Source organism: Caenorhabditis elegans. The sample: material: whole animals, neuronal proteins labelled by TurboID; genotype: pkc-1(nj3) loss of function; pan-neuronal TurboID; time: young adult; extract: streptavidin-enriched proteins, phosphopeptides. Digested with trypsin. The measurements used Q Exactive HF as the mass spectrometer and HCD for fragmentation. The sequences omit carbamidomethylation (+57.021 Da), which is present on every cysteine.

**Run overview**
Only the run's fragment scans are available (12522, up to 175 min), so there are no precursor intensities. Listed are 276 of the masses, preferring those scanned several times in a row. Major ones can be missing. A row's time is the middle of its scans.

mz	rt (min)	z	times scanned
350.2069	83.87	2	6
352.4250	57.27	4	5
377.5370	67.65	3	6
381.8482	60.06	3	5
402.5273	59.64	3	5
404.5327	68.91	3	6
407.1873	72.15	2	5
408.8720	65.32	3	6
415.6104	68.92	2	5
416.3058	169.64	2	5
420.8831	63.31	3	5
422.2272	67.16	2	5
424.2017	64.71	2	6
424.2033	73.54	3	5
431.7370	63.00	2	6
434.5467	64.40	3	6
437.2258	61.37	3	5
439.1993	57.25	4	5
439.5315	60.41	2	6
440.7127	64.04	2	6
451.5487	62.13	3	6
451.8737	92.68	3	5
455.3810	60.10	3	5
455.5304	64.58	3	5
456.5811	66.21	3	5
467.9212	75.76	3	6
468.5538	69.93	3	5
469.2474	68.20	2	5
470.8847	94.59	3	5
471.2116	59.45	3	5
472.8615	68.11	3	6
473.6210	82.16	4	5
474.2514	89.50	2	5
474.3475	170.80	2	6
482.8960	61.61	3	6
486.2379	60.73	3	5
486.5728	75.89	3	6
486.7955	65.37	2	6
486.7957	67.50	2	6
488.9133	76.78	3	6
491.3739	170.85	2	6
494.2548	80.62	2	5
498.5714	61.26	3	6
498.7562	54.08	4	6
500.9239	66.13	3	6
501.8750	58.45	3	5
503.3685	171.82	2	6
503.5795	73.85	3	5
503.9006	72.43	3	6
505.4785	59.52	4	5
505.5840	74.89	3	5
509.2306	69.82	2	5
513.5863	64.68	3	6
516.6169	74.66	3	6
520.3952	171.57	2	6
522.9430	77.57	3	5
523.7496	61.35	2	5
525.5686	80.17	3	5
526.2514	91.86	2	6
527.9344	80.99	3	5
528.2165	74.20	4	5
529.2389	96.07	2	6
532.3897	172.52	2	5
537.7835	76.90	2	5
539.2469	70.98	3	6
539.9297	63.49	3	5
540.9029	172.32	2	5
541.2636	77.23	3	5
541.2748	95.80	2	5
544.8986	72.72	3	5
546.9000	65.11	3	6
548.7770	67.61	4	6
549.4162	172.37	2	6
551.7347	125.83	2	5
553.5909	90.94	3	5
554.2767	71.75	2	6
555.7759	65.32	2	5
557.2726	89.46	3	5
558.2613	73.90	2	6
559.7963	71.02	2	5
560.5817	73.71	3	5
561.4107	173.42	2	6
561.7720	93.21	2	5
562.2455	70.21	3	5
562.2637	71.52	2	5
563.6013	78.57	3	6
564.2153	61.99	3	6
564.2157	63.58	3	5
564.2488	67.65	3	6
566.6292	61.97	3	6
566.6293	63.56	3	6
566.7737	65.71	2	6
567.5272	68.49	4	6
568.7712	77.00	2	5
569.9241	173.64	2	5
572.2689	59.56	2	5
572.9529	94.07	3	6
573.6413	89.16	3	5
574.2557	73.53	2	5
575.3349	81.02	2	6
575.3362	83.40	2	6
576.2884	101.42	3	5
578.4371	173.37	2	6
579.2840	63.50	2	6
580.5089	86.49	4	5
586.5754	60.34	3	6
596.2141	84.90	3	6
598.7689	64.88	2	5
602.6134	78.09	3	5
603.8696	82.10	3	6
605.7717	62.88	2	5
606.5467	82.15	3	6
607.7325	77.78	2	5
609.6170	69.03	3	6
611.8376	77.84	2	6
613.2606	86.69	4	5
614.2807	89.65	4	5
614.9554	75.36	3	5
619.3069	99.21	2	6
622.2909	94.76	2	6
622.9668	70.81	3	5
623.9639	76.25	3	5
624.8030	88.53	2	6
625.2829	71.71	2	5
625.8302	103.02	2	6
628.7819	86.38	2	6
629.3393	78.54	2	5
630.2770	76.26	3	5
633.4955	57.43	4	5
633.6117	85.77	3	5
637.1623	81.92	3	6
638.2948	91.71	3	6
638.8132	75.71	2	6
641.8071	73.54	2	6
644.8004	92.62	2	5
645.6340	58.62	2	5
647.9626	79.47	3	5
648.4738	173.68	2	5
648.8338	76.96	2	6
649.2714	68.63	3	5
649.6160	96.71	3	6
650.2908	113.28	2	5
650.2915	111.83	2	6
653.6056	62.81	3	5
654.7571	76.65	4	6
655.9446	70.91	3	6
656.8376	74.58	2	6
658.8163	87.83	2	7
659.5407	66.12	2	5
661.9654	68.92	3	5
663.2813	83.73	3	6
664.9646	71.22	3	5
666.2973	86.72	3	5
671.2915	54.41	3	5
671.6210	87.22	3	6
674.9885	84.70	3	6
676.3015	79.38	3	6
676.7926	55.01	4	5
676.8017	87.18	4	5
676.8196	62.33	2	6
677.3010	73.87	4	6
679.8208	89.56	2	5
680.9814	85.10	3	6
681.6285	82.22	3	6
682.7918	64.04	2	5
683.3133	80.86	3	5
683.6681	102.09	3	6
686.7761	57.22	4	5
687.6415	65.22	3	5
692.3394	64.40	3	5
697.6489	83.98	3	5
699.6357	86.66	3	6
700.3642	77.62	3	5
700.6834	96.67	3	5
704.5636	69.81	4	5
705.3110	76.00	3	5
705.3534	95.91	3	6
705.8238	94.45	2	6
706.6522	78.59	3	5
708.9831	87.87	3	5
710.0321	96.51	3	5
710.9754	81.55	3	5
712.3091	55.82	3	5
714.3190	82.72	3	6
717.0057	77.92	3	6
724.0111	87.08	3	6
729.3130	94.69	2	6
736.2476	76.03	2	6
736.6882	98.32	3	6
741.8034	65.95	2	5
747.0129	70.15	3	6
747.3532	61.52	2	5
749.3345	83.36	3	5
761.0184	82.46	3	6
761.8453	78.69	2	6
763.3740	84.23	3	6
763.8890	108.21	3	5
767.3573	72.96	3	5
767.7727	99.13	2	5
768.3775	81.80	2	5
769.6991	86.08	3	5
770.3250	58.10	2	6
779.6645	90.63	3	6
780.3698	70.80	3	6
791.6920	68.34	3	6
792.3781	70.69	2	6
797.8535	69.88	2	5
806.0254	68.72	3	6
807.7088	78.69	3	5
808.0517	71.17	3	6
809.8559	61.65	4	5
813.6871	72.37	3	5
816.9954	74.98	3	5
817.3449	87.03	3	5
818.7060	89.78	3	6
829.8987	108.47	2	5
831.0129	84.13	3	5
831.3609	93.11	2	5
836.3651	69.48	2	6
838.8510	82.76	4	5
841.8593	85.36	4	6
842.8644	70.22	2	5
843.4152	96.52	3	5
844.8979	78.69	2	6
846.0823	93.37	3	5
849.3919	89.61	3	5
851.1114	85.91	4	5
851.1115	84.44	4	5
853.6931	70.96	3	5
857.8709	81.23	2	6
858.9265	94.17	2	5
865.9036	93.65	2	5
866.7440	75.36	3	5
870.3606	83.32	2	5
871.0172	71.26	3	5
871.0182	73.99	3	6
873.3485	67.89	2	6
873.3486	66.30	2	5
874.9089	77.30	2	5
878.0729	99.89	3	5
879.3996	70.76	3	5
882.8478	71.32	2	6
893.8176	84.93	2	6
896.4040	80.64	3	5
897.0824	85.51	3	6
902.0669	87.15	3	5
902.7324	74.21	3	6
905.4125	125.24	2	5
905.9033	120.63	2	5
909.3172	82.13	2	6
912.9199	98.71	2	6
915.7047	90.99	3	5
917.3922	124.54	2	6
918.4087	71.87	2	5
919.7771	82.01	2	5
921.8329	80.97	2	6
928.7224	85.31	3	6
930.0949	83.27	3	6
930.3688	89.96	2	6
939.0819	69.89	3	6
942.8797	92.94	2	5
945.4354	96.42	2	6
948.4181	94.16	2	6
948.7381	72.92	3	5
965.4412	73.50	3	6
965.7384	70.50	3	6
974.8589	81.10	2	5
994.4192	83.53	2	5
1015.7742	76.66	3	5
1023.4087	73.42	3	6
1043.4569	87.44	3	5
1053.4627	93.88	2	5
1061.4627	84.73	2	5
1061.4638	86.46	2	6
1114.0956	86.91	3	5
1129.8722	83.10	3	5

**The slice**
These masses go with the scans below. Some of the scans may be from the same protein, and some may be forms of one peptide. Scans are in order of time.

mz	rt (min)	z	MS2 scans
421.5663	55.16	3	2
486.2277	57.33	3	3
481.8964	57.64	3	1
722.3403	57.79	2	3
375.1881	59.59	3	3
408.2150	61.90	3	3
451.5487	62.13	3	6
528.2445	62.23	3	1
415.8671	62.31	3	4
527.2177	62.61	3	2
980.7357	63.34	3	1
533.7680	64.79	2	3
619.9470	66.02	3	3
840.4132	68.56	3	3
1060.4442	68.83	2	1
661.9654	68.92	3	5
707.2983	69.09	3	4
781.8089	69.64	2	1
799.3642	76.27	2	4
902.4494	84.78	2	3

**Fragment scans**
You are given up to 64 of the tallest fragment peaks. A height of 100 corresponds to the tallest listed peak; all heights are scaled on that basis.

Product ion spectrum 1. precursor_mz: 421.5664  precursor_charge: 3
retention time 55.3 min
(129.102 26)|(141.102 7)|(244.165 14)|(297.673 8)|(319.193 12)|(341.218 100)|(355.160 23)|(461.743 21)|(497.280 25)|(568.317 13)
Peak assignments: y1-H2O at 129.10 | y2 at 244.17 | y3 at 341.22 | internal DAPA at 355.16 | b9++ at 461.74 | b4 at 497.28 | b5 at 568.32
Potential peptides:
#1 RKPDAPAADPPK, very likely, 90%

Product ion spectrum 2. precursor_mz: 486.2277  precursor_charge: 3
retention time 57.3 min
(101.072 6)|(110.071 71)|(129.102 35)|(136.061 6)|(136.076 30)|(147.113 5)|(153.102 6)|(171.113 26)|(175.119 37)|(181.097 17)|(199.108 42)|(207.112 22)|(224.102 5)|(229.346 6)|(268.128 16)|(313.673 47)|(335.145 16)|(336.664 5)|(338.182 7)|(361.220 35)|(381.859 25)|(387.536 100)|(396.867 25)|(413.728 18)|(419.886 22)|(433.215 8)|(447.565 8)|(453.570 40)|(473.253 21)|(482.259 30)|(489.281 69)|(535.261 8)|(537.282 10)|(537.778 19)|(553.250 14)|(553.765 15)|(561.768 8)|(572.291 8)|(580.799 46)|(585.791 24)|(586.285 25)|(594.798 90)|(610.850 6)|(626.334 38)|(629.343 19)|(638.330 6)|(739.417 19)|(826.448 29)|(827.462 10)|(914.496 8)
Peak assignments: imm Q at 101.07 | imm H at 110.07 | a2 at 171.11 | y1 at 175.12 | b2-H2O at 181.10 | b2 at 199.11 | b3-H3PO4 at 268.13 | y5++ at 313.67 | internal HSI at 338.18 | y3 at 361.22 | y7++ at 413.73 | prec-H3PO4+++ at 453.57 | y8-H2O++ at 473.25 | y8++ at 482.26 | y4 at 489.28 | y9-H2O++ at 537.28 | y9-NH3++ at 537.78 | y10-H3PO4++ at 580.80 | y5 at 626.33 | y6 at 739.42 | y7 at 826.45
Potential peptides:
#1 TPS[Phospho]QHSIHQSVR, likely, 70%
#2 T[Phospho]PSQHSIHQSVR, long shot, 25%
Too few site-determining ions to place the modification firmly.

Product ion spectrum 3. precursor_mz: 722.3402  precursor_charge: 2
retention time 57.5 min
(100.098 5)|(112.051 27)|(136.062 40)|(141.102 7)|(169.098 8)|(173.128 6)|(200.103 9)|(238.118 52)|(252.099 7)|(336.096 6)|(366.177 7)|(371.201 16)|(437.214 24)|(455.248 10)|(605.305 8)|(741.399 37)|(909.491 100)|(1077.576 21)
Peak assignments: internal PA-CO at 141.10 | internal PA at 169.10 | b2 at 200.10 | internal S[Phospho]PA at 336.10 | b4-H3PO4 at 366.18 | y7++ at 371.20 | b5-H3PO4 at 437.21 | y9++ at 455.25 | b7-H3PO4 at 605.31 | y7 at 741.40 | y9 at 909.49 | y11 at 1077.58
Potential peptides:
#1 AQS[Phospho]PAPAPAAQQAR, very likely, 90%

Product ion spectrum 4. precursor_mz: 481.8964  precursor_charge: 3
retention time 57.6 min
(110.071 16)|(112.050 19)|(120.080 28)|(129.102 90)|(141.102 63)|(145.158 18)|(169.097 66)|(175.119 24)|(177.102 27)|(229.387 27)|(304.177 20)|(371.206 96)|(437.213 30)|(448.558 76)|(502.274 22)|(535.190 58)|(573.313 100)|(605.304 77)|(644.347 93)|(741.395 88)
Peak assignments: internal PA-CO at 141.10 | internal PA at 169.10 | y1 at 175.12 | y7++ at 371.21 | b5-H3PO4 at 437.21 | y4 at 502.27 | b5 at 535.19 | y5 at 573.31 | b7-H3PO4 at 605.30 | y6 at 644.35 | y7 at 741.40
Potential peptides:
#1 AQS[Phospho]PAPAPAAQQAR, very likely, 90%

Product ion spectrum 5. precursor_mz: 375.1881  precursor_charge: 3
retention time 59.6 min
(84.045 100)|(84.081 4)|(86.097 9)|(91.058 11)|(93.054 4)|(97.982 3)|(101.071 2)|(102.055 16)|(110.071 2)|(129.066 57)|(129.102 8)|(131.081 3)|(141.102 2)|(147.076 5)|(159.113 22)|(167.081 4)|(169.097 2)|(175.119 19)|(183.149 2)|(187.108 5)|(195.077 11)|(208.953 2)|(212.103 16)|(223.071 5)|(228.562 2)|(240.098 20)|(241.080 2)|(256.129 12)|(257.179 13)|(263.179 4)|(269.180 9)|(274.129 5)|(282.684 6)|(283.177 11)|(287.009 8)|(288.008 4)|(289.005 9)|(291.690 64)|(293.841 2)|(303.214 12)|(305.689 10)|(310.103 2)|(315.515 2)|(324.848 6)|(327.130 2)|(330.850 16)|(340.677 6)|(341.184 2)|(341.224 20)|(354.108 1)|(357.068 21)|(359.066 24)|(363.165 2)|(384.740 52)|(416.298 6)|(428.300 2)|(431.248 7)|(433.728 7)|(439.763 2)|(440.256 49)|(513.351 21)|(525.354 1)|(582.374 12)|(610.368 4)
Peak assignments: imm E-H2O at 84.05 | imm K-NH3 at 84.08 | imm L/I at 86.10 | imm Q at 101.07 | a1 at 102.06 | y1 at 175.12 | b2-H2O at 240.10 | b2-NH3 at 241.08 | y4++ at 257.18 | y5-H3PO4++ at 291.69 | y2 at 303.21 | b3-H2O at 327.13 | y5++ at 340.68 | y6-H3PO4++ at 341.22 | internal SVS[Phospho] at 354.11 | y7-H3PO4++ at 384.74 | y3 at 416.30 | y7++ at 433.73 | y4 at 513.35 | y5-H3PO4 at 582.37
Potential peptides:
#1 EQSVS[Phospho]PIKR, near certain, 99%

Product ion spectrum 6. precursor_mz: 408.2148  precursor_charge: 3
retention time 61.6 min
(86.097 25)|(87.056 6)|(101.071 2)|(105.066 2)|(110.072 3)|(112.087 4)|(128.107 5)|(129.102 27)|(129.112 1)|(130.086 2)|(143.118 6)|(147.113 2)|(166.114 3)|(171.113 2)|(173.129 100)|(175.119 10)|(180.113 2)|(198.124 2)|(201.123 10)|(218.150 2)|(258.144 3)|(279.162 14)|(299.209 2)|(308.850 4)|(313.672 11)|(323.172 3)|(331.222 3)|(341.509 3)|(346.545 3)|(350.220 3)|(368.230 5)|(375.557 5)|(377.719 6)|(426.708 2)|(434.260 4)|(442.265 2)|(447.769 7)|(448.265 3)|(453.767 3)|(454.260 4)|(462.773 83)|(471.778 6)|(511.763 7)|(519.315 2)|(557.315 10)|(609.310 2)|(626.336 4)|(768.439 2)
Peak assignments: imm L/I at 86.10 | imm R-NH3 at 112.09 | imm R at 129.11 | internal IG-CO at 143.12 | y2++ at 166.11 | internal IG at 171.11 | a2 at 173.13 | y1 at 175.12 | b2 at 201.12 | b3 at 258.14 | y4++ at 279.16 | internal GLK at 299.21 | y5-H3PO4++ at 313.67 | y2 at 331.22 | y8+++ at 341.51 | prec-H3PO4+++ at 375.56 | y6-H3PO4++ at 377.72 | y6++ at 426.71 | y7-H3PO4++ at 434.26 | y8-H3PO4++ at 462.77 | y8++ at 511.76 | y9-H3PO4++ at 519.32 | y4 at 557.32 | y5-H3PO4 at 626.34
Potential peptides:
#1 SIGLKS[Phospho]PERR, near certain, 99%

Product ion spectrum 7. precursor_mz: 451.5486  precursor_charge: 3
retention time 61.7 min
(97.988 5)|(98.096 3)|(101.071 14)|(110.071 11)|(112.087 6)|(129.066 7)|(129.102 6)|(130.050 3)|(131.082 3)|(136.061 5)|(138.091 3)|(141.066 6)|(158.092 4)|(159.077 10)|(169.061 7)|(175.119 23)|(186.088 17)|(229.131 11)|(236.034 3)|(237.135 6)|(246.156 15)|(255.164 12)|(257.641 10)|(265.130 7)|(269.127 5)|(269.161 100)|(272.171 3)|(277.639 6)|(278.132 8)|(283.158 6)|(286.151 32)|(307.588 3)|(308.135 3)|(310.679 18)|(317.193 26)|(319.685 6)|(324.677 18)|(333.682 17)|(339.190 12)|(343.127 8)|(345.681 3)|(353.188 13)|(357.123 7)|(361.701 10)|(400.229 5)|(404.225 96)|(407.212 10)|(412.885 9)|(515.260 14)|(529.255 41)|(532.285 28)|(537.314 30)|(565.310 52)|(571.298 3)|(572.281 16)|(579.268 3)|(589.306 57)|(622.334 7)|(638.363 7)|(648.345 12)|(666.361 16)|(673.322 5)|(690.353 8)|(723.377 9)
Peak assignments: imm Q at 101.07 | imm R-NH3 at 112.09 | internal TG-CO at 131.08 | internal TG-H2O at 141.07 | y1-NH3 at 158.09 | internal TG at 159.08 | y1 at 175.12 | internal GQ at 186.09 | y2-NH3 at 229.13 | y2 at 246.16 | y5-H2O++ at 257.64 | b2-NH3 at 269.13 | b5-H3PO4++ at 283.16 | b2 at 286.15 | y3 at 317.19 | b6-H3PO4++ at 333.68 | y7++ at 345.68 | y4 at 404.23 | y5-NH3 at 515.26 | y5 at 532.29 | b5-H3PO4 at 565.31 | y6-H2O at 571.30 | y6-NH3 at 572.28 | y6 at 589.31 | b6-H3PO4 at 666.36 | y7-NH3 at 673.32 | y7 at 690.35 | b7-H3PO4 at 723.38
Potential peptides:
#1 REPS[Phospho]LTGQSAAR, near certain, 99%

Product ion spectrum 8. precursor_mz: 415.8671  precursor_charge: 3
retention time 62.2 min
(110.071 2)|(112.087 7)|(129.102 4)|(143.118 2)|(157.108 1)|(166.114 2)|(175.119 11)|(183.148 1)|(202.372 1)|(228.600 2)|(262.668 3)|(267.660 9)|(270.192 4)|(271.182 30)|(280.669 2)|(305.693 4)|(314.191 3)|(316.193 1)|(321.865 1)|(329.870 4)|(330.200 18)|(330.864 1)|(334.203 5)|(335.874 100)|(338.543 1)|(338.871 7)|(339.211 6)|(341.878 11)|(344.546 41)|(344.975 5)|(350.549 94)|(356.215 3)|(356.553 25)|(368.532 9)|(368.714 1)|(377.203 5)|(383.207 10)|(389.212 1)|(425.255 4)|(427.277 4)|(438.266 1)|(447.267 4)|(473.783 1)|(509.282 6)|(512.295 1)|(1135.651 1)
Peak assignments: imm R-NH3 at 112.09 | y1-H2O at 157.11 | y2++ at 166.11 | y1 at 175.12 | y4-NH3++ at 262.67 | b2 at 270.19 | y4++ at 271.18 | y5-H3PO4++ at 305.69 | y2-NH3 at 314.19 | b3-H3PO4 at 339.21 | y6-H3PO4++ at 356.22 | prec-H3PO4+++ at 383.21 | y3-NH3 at 427.28
Potential peptides:
#1 RLS[Phospho]TS[Phospho]PIRR, very likely, 95%

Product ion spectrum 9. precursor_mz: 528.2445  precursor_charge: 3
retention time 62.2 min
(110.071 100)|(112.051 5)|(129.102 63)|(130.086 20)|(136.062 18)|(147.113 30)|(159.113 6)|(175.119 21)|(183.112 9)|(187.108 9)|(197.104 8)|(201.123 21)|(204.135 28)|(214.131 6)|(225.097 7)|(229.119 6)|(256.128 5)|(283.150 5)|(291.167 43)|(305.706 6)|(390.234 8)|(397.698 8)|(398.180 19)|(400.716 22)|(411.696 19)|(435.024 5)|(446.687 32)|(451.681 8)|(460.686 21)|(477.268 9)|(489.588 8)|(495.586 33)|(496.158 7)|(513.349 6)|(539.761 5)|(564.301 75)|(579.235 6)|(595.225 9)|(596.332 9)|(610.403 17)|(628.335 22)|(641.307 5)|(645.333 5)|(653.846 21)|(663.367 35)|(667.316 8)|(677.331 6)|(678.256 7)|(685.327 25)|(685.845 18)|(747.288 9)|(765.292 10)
Peak assignments: imm H at 110.07 | y1-H2O at 129.10 | y1-NH3 at 130.09 | y1 at 147.11 | internal VT-H2O at 183.11 | y2-NH3 at 187.11 | b2-NH3 at 197.10 | internal VT at 201.12 | y2 at 204.14 | b2 at 214.13 | internal SH at 225.10 | b3-H3PO4 at 283.15 | y3 at 291.17 | y4 at 390.23 | b4-H3PO4 at 398.18 | y8++ at 400.72 | b8-H3PO4++ at 411.70 | b8-H2O++ at 451.68 | b8++ at 460.69 | y5 at 477.27 | prec-H3PO4+++ at 495.59 | b4 at 496.16 | y6 at 564.30 | b5 at 595.23 | y7 at 663.37 | b6-H2O at 678.26 | b7-H3PO4 at 685.33 | b7-H2O at 765.29
Potential peptides:
#1 RGS[Phospho]DVTSHVSSVSGK, near certain, 99%

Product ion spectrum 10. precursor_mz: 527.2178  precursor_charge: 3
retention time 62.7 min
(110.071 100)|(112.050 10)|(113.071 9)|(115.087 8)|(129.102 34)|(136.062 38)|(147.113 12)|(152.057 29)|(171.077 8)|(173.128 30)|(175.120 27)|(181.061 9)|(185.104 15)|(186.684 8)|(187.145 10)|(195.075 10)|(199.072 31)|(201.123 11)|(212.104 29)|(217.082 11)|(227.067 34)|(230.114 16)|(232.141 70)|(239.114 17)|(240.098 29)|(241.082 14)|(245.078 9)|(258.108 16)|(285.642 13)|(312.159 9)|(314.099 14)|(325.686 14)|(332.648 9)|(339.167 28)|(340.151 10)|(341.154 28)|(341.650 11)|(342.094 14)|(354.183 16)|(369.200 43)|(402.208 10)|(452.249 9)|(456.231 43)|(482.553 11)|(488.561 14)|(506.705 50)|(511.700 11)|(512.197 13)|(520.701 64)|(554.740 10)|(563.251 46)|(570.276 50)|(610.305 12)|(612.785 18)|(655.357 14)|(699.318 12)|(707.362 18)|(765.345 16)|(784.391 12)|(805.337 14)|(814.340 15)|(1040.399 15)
Peak assignments: imm H at 110.07 | y1 at 175.12 | y3++ at 185.10 | internal ED-CO at 217.08 | internal ED-H2O at 227.07 | a2 at 230.11 | y2 at 232.14 | b2-H2O at 240.10 | b2-NH3 at 241.08 | internal ED at 245.08 | b2 at 258.11 | y5++ at 285.64 | b3-H2O at 339.17 | b3-NH3 at 340.15 | y6-H2O++ at 341.15 | y6-NH3++ at 341.65 | y3 at 369.20 | b4-H2O at 452.25 | y4 at 456.23 | y9-H3PO4++ at 506.71 | y10-H3PO4++ at 563.25 | y5 at 570.28 | y11-H3PO4++ at 612.79 | y6 at 699.32 | y7 at 814.34
Potential peptides:
#1 QEVLS[Phospho]EDENSHGR, near certain, 99%

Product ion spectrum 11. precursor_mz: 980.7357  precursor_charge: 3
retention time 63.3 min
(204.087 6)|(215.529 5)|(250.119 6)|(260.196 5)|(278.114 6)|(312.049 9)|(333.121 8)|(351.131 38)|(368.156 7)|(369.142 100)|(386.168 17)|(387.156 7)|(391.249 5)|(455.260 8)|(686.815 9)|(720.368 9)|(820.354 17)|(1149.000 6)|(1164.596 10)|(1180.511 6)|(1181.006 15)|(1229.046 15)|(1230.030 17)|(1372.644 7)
Peak assignments: y2 at 260.20 | internal AM[Oxidation]N at 333.12 | b4-H3PO4 at 386.17 | y12++ at 686.82 | y6 at 720.37 | y21++ at 1180.51 | y21++ M+1 at 1181.01 | y22++ at 1229.05 | y12 at 1372.64
Potential peptides:
#1 TSQS[Phospho]PPESNQETSDAHNQSDAM[Oxidation]NQLK, toss-up, 40%
#2 TS[Phospho]QSPPESNQETSDAHNQSDAM[Oxidation]NQLK, long shot, 10%
#3 T[Phospho]SQSPPESNQETSDAHNQSDAM[Oxidation]NQLK, long shot, 10%
Too few site-determining ions to place the modification firmly.

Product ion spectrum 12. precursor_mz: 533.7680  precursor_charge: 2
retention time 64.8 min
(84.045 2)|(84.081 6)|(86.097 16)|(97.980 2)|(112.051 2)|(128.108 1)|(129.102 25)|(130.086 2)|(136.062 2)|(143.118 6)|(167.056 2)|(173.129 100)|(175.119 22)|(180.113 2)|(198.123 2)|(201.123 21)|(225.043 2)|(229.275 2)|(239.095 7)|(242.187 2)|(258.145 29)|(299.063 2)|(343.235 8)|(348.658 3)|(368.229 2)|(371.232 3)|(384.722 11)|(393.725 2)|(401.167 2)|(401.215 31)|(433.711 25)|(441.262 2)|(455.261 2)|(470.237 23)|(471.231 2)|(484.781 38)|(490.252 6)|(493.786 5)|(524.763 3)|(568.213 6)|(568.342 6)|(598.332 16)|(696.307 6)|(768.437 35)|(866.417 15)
Against scan 6, the neutral mass is about 156.10 Da lighter. Shared peaks include scan 6's b2, b3 and y1. Moved by the same mass, divided by the ion's charge: scan 6's y4 to 401.22 (y3 here), y6++ to 348.66 (y5++ here), y8++ to 433.71 (y7++ here).
Peak assignments: imm E-H2O at 84.05 | imm K-NH3 at 84.08 | imm L/I at 86.10 | a2 at 173.13 | y1 at 175.12 | b2 at 201.12 | internal LK at 242.19 | b3 at 258.15 | a4 at 343.24 | y5++ at 348.66 | b4 at 371.23 | y7-H3PO4++ at 384.72 | y3 at 401.22 | y7++ at 433.71 | y8-H3PO4++ at 441.26 | y4-H3PO4 at 470.24 | prec-H3PO4++ at 484.78 | y8++ at 490.25 | prec-H2O++ at 524.76 | y4 at 568.21 | b6-H3PO4 at 568.34 | y5-H3PO4 at 598.33 | y5 at 696.31 | y7-H3PO4 at 768.44 | y7 at 866.42
Potential peptides:
#1 SIGLKS[Phospho]PER, near certain, 99%

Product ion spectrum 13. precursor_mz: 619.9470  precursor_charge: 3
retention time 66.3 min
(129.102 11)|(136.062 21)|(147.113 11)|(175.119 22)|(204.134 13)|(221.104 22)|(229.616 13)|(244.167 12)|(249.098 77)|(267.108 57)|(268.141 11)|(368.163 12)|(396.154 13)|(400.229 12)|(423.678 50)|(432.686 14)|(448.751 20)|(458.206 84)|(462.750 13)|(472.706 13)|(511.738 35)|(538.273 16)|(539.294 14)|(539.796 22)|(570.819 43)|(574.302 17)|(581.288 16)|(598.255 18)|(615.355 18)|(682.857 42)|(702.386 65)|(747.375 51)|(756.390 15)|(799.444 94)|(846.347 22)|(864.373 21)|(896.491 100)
Peak assignments: y1 at 175.12 | b2-H2O at 249.10 | b2 at 267.11 | a3 at 368.16 | b3 at 396.15 | y7++ at 400.23 | b8-H3PO4++ at 432.69 | y8++ at 448.75 | y5 at 615.36 | y13-H3PO4++ at 682.86 | y6 at 702.39 | y14-H3PO4++ at 747.38 | y7 at 799.44 | b8-H3PO4 at 864.37 | y8 at 896.49
Potential peptides:
#1 EHEGRADS[Phospho]PPSNLNVR, very likely, 90%

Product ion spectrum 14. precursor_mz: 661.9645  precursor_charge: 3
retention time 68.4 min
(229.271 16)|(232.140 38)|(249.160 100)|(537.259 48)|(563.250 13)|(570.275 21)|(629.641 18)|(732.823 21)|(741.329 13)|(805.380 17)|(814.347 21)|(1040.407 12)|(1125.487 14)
Against scan 10, this peptide measures about 404.24 Da heavier. Recurring here: scan 10's y2, y5 and y7.
Peak assignments: y2 at 232.14 | a2 at 249.16 | y10-H3PO4++ at 563.25 | y5 at 570.28 | y13-H3PO4++ at 741.33 | y14-H3PO4++ at 805.38 | y7 at 814.35 | y10-H3PO4 at 1125.49
Potential peptides:
#1 YIKQEVLS[Phospho]EDENSHGR, very likely, 90%

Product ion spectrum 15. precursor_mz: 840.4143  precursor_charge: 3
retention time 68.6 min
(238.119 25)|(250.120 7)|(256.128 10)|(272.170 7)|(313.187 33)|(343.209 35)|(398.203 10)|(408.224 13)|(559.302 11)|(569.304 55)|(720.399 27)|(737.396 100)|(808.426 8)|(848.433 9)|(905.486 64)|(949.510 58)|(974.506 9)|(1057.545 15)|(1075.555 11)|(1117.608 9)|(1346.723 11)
Peak assignments: internal APS-H2O at 238.12 | internal APS at 256.13 | y2 at 272.17 | internal PSK at 313.19 | y3 at 343.21 | internal PASAA at 398.20 | internal PAPAA at 408.22 | b13++ at 559.30 | y5 at 569.30 | y7 at 737.40 | y8 at 808.43 | y9 at 905.49 | b11 at 949.51 | y10-H3PO4 at 974.51 | y11-H3PO4 at 1075.56 | b13 at 1117.61 | b16 at 1346.72
Potential peptides:
#1 GTAPSKPAPAAPASAATS[Phospho]PAPAPEAPR, very likely, 85%
#2 GTAPSKPAPAAPASAAT[Phospho]SPAPAPEAPR, long shot, 5%
Too few site-determining ions to place the modification firmly.

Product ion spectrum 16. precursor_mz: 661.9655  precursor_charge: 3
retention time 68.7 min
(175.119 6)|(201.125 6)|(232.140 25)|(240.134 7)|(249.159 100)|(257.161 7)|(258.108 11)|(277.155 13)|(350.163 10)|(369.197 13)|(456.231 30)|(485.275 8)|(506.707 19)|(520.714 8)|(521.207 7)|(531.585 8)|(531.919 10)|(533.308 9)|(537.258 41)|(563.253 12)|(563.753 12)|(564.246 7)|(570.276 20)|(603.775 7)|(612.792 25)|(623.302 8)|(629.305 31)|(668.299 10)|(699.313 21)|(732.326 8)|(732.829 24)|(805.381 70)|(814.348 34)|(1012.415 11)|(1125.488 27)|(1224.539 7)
The same precursor as scan 14 and at about the same time. Recurring here: scan 14's y2, y5 and y7.
Peak assignments: y1 at 175.12 | y2 at 232.14 | a2 at 249.16 | internal KQ at 257.16 | internal QE at 258.11 | b2 at 277.16 | y6++ at 350.16 | y3 at 369.20 | y4 at 456.23 | internal KQEV at 485.28 | y9-H3PO4++ at 506.71 | b4 at 533.31 | y10-H3PO4++ at 563.25 | y10-H3PO4++ M+1 at 563.75 | y5 at 570.28 | y11-H3PO4++ at 612.79 | prec-H3PO4+++ at 629.31 | y6 at 699.31 | y14-H3PO4++ at 805.38 | y7 at 814.35 | y9-H3PO4 at 1012.42 | y10-H3PO4 at 1125.49
Potential peptides:
#1 YIKQEVLS[Phospho]EDENSHGR, near certain, 99%

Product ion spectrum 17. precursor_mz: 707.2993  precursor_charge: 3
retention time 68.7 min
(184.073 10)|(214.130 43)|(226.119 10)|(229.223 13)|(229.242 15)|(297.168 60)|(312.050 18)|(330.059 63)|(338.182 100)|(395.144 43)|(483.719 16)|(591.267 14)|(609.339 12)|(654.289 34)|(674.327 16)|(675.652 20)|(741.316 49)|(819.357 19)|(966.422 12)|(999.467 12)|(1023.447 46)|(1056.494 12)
Peak assignments: b2 at 214.13 | internal PQ at 226.12 | b3-H3PO4 at 297.17 | y2 at 338.18 | b3 at 395.14 | y8++ at 483.72 | b5 at 591.27 | y5 at 654.29 | y6 at 741.32 | b7 at 819.36 | y8 at 966.42 | b9-H3PO4 at 999.47 | y9 at 1023.45 | b10-H3PO4 at 1056.49
Potential peptides:
#1 RGT[Phospho]PVNNYDGPQSSNDYR, near certain, 99%

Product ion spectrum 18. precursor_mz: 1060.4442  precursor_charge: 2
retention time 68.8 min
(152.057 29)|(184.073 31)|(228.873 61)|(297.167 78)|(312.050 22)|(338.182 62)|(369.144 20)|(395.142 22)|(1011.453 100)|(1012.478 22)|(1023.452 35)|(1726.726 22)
The same neutral mass as scan 17, in a different charge state and at about the same time. Shared peaks include scan 17's b3, y2 and y9.
Peak assignments: b3-H3PO4 at 297.17 | y2 at 338.18 | b3 at 395.14 | prec-H3PO4++ at 1011.45 | y9 at 1023.45
Potential peptides:
#1 RGT[Phospho]PVNNYDGPQSSNDYR, toss-up, 60%

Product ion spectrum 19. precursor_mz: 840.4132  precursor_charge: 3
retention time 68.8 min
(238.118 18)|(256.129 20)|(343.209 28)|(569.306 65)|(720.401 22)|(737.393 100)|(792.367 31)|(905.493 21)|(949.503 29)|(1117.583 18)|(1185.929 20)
Peak assignments: internal APS-H2O at 238.12 | internal APS at 256.13 | y3 at 343.21 | y5 at 569.31 | y7 at 737.39 | y9 at 905.49 | b11 at 949.50 | b13 at 1117.58
Potential peptides:
#1 GTAPSKPAPAAPASAATS[Phospho]PAPAPEAPR, toss-up, 45%
#2 GTAPSKPAPAAPASAAT[Phospho]SPAPAPEAPR, long shot, 10%
Too few site-determining ions to place the modification firmly.

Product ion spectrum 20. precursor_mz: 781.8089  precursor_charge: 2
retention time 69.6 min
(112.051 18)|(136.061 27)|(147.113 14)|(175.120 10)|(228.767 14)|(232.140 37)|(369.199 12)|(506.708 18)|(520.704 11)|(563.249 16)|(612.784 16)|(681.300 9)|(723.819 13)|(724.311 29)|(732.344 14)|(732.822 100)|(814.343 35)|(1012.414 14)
Against scan 10, the neutral mass is about 17.03 Da lighter. The peaks in common include that scan's y1, y2, y3 and y7.
Peak assignments: y1 at 175.12 | y2 at 232.14 | y3 at 369.20 | y9-H3PO4++ at 506.71 | y10-H3PO4++ at 563.25 | y11-H3PO4++ at 612.78 | y6-H2O at 681.30 | prec-H3PO4++ at 732.82 | y7 at 814.34 | y9-H3PO4 at 1012.41
Potential peptides:
#1 [Gln->pyro-Glu]-QEVLS[Phospho]EDENSHGR, very likely, 85%
#2 [Gln->pyro-Glu]-QEVLSEDENS[Phospho]HGR, long shot, 10%
Too few site-determining ions to place the modification firmly.

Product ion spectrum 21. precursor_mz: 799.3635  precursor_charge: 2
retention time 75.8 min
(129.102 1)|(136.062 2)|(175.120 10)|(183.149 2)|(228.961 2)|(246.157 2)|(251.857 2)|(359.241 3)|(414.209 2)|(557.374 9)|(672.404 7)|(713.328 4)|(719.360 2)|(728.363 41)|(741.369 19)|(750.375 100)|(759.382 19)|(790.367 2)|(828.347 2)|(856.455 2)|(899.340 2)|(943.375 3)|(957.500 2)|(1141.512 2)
Peak assignments: y1 at 175.12 | y2 at 246.16 | y3 at 359.24 | b3 at 414.21 | y5 at 557.37 | y6 at 672.40 | b6-H3PO4 at 713.33 | prec-H3PO4++ at 750.38 | prec-H2O++ at 790.37 | b7-H3PO4 at 828.35 | y8-H3PO4 at 856.46 | b8-H3PO4 at 943.38 | y9-H3PO4 at 957.50 | b10-H3PO4 at 1141.51
Potential peptides:
#1 [Acetyl]-TNRETS[Phospho]DDVVIAR, very likely, 85%
#2 [Acetyl]-TNRET[Phospho]SDDVVIAR, long shot, 15%
Too few site-determining ions to place the modification firmly.

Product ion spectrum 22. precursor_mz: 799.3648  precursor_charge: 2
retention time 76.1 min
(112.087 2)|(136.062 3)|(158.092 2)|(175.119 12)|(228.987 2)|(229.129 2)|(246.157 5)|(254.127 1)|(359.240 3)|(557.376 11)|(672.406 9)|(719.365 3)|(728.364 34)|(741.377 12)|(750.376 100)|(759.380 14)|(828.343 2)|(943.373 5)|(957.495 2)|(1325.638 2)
Same precursor as scan 21 and at about the same time. Recurring here: that scan's y1, y2, y3, y5 and y6.
Peak assignments: imm R-NH3 at 112.09 | y1-NH3 at 158.09 | y1 at 175.12 | y2-NH3 at 229.13 | y2 at 246.16 | y3 at 359.24 | y5 at 557.38 | y6 at 672.41 | prec-H3PO4++ at 750.38 | b7-H3PO4 at 828.34 | b8-H3PO4 at 943.37 | y9-H3PO4 at 957.50 | b12-H3PO4 at 1325.64
Potential peptides:
#1 [Acetyl]-TNRETS[Phospho]DDVVIAR, toss-up, 55%
#2 [Acetyl]-TNRET[Phospho]SDDVVIAR, long shot, 35%
#3 [Acetyl]-T[Phospho]NRETSDDVVIAR, long shot, 10%
Too few site-determining ions to place the modification firmly.

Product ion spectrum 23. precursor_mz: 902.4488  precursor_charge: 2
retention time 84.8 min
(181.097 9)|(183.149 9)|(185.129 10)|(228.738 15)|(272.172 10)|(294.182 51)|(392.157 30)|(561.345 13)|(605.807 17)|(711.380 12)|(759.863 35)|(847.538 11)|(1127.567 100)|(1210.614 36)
Peak assignments: b2 at 185.13 | y2 at 272.17 | internal PLT[Phospho] at 392.16 | y12-H3PO4++ at 605.81 | y14++ at 759.86 | y11 at 1127.57 | y12-H3PO4 at 1210.61
Potential peptides:
#1 LATPLT[Phospho]PEPSSGTVTPR, very likely, 90%

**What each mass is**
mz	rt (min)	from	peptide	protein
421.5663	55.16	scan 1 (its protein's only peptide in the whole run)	RKPDAPAADPPK	aak-2 (rests on one peptide)
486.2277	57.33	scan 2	TPS[Phospho]QHSIHQSVR (site uncertain)	sqst-2
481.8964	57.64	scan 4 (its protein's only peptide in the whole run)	AQS[Phospho]PAPAPAAQQAR	Major sperm protein (O17799) (rests on one peptide)
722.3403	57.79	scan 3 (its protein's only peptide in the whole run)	AQS[Phospho]PAPAPAAQQAR	Major sperm protein (O17799) (rests on one peptide)
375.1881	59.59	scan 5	EQSVS[Phospho]PIKR	hcf-1
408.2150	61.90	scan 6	SIGLKS[Phospho]PERR	cir-1
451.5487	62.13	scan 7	REPS[Phospho]LTGQSAAR	mca-3
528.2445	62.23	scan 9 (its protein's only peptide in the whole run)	RGS[Phospho]DVTSHVSSVSGK	Protein kinase domain-containing protein (Q21483) (rests on one peptide)
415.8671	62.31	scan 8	RLS[Phospho]TS[Phospho]PIRR	cir-1
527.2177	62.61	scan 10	QEVLS[Phospho]EDENSHGR	cir-1
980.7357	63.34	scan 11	TSQS[Phospho]PPESNQETSDAHNQSDAM[Oxidation]NQLK (only a guess)	ifet-1, if the peptide is right
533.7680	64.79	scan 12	SIGLKS[Phospho]PER	cir-1
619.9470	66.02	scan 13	EHEGRADS[Phospho]PPSNLNVR	pld-1
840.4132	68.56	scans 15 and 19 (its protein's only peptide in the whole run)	GTAPSKPAPAAPASAATS[Phospho]PAPAPEAPR (site uncertain)	maph-1.1 (rests on one peptide)
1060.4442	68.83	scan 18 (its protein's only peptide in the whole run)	RGT[Phospho]PVNNYDGPQSSNDYR (uncertain)	SET domain-containing protein (K8ESC8), if the peptide is right (rests on one peptide)
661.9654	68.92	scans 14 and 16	YIKQEVLS[Phospho]EDENSHGR	cir-1
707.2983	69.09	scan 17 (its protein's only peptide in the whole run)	RGT[Phospho]PVNNYDGPQSSNDYR	SET domain-containing protein (K8ESC8) (rests on one peptide)
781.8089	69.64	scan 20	[Gln->pyro-Glu]-QEVLS[Phospho]EDENSHGR (site uncertain)	cir-1
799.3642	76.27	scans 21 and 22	[Acetyl]-TNRETS[Phospho]DDVVIAR (site uncertain)	cyk-7
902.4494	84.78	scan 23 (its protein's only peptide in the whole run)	LATPLT[Phospho]PEPSSGTVTPR	Phosphorylase b kinase regulatory subunit (H2L0I6) (rests on one peptide)

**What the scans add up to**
- Scans 6, 8, 10, 12, 14, 16 and 20: 5 peptides of CBF1-interacting co-repressor CIR N-terminal domain-containing protein (cir-1, G5EBE3). These scans cover residues 340-355, 392-401 and 514-522 of its 560 residues.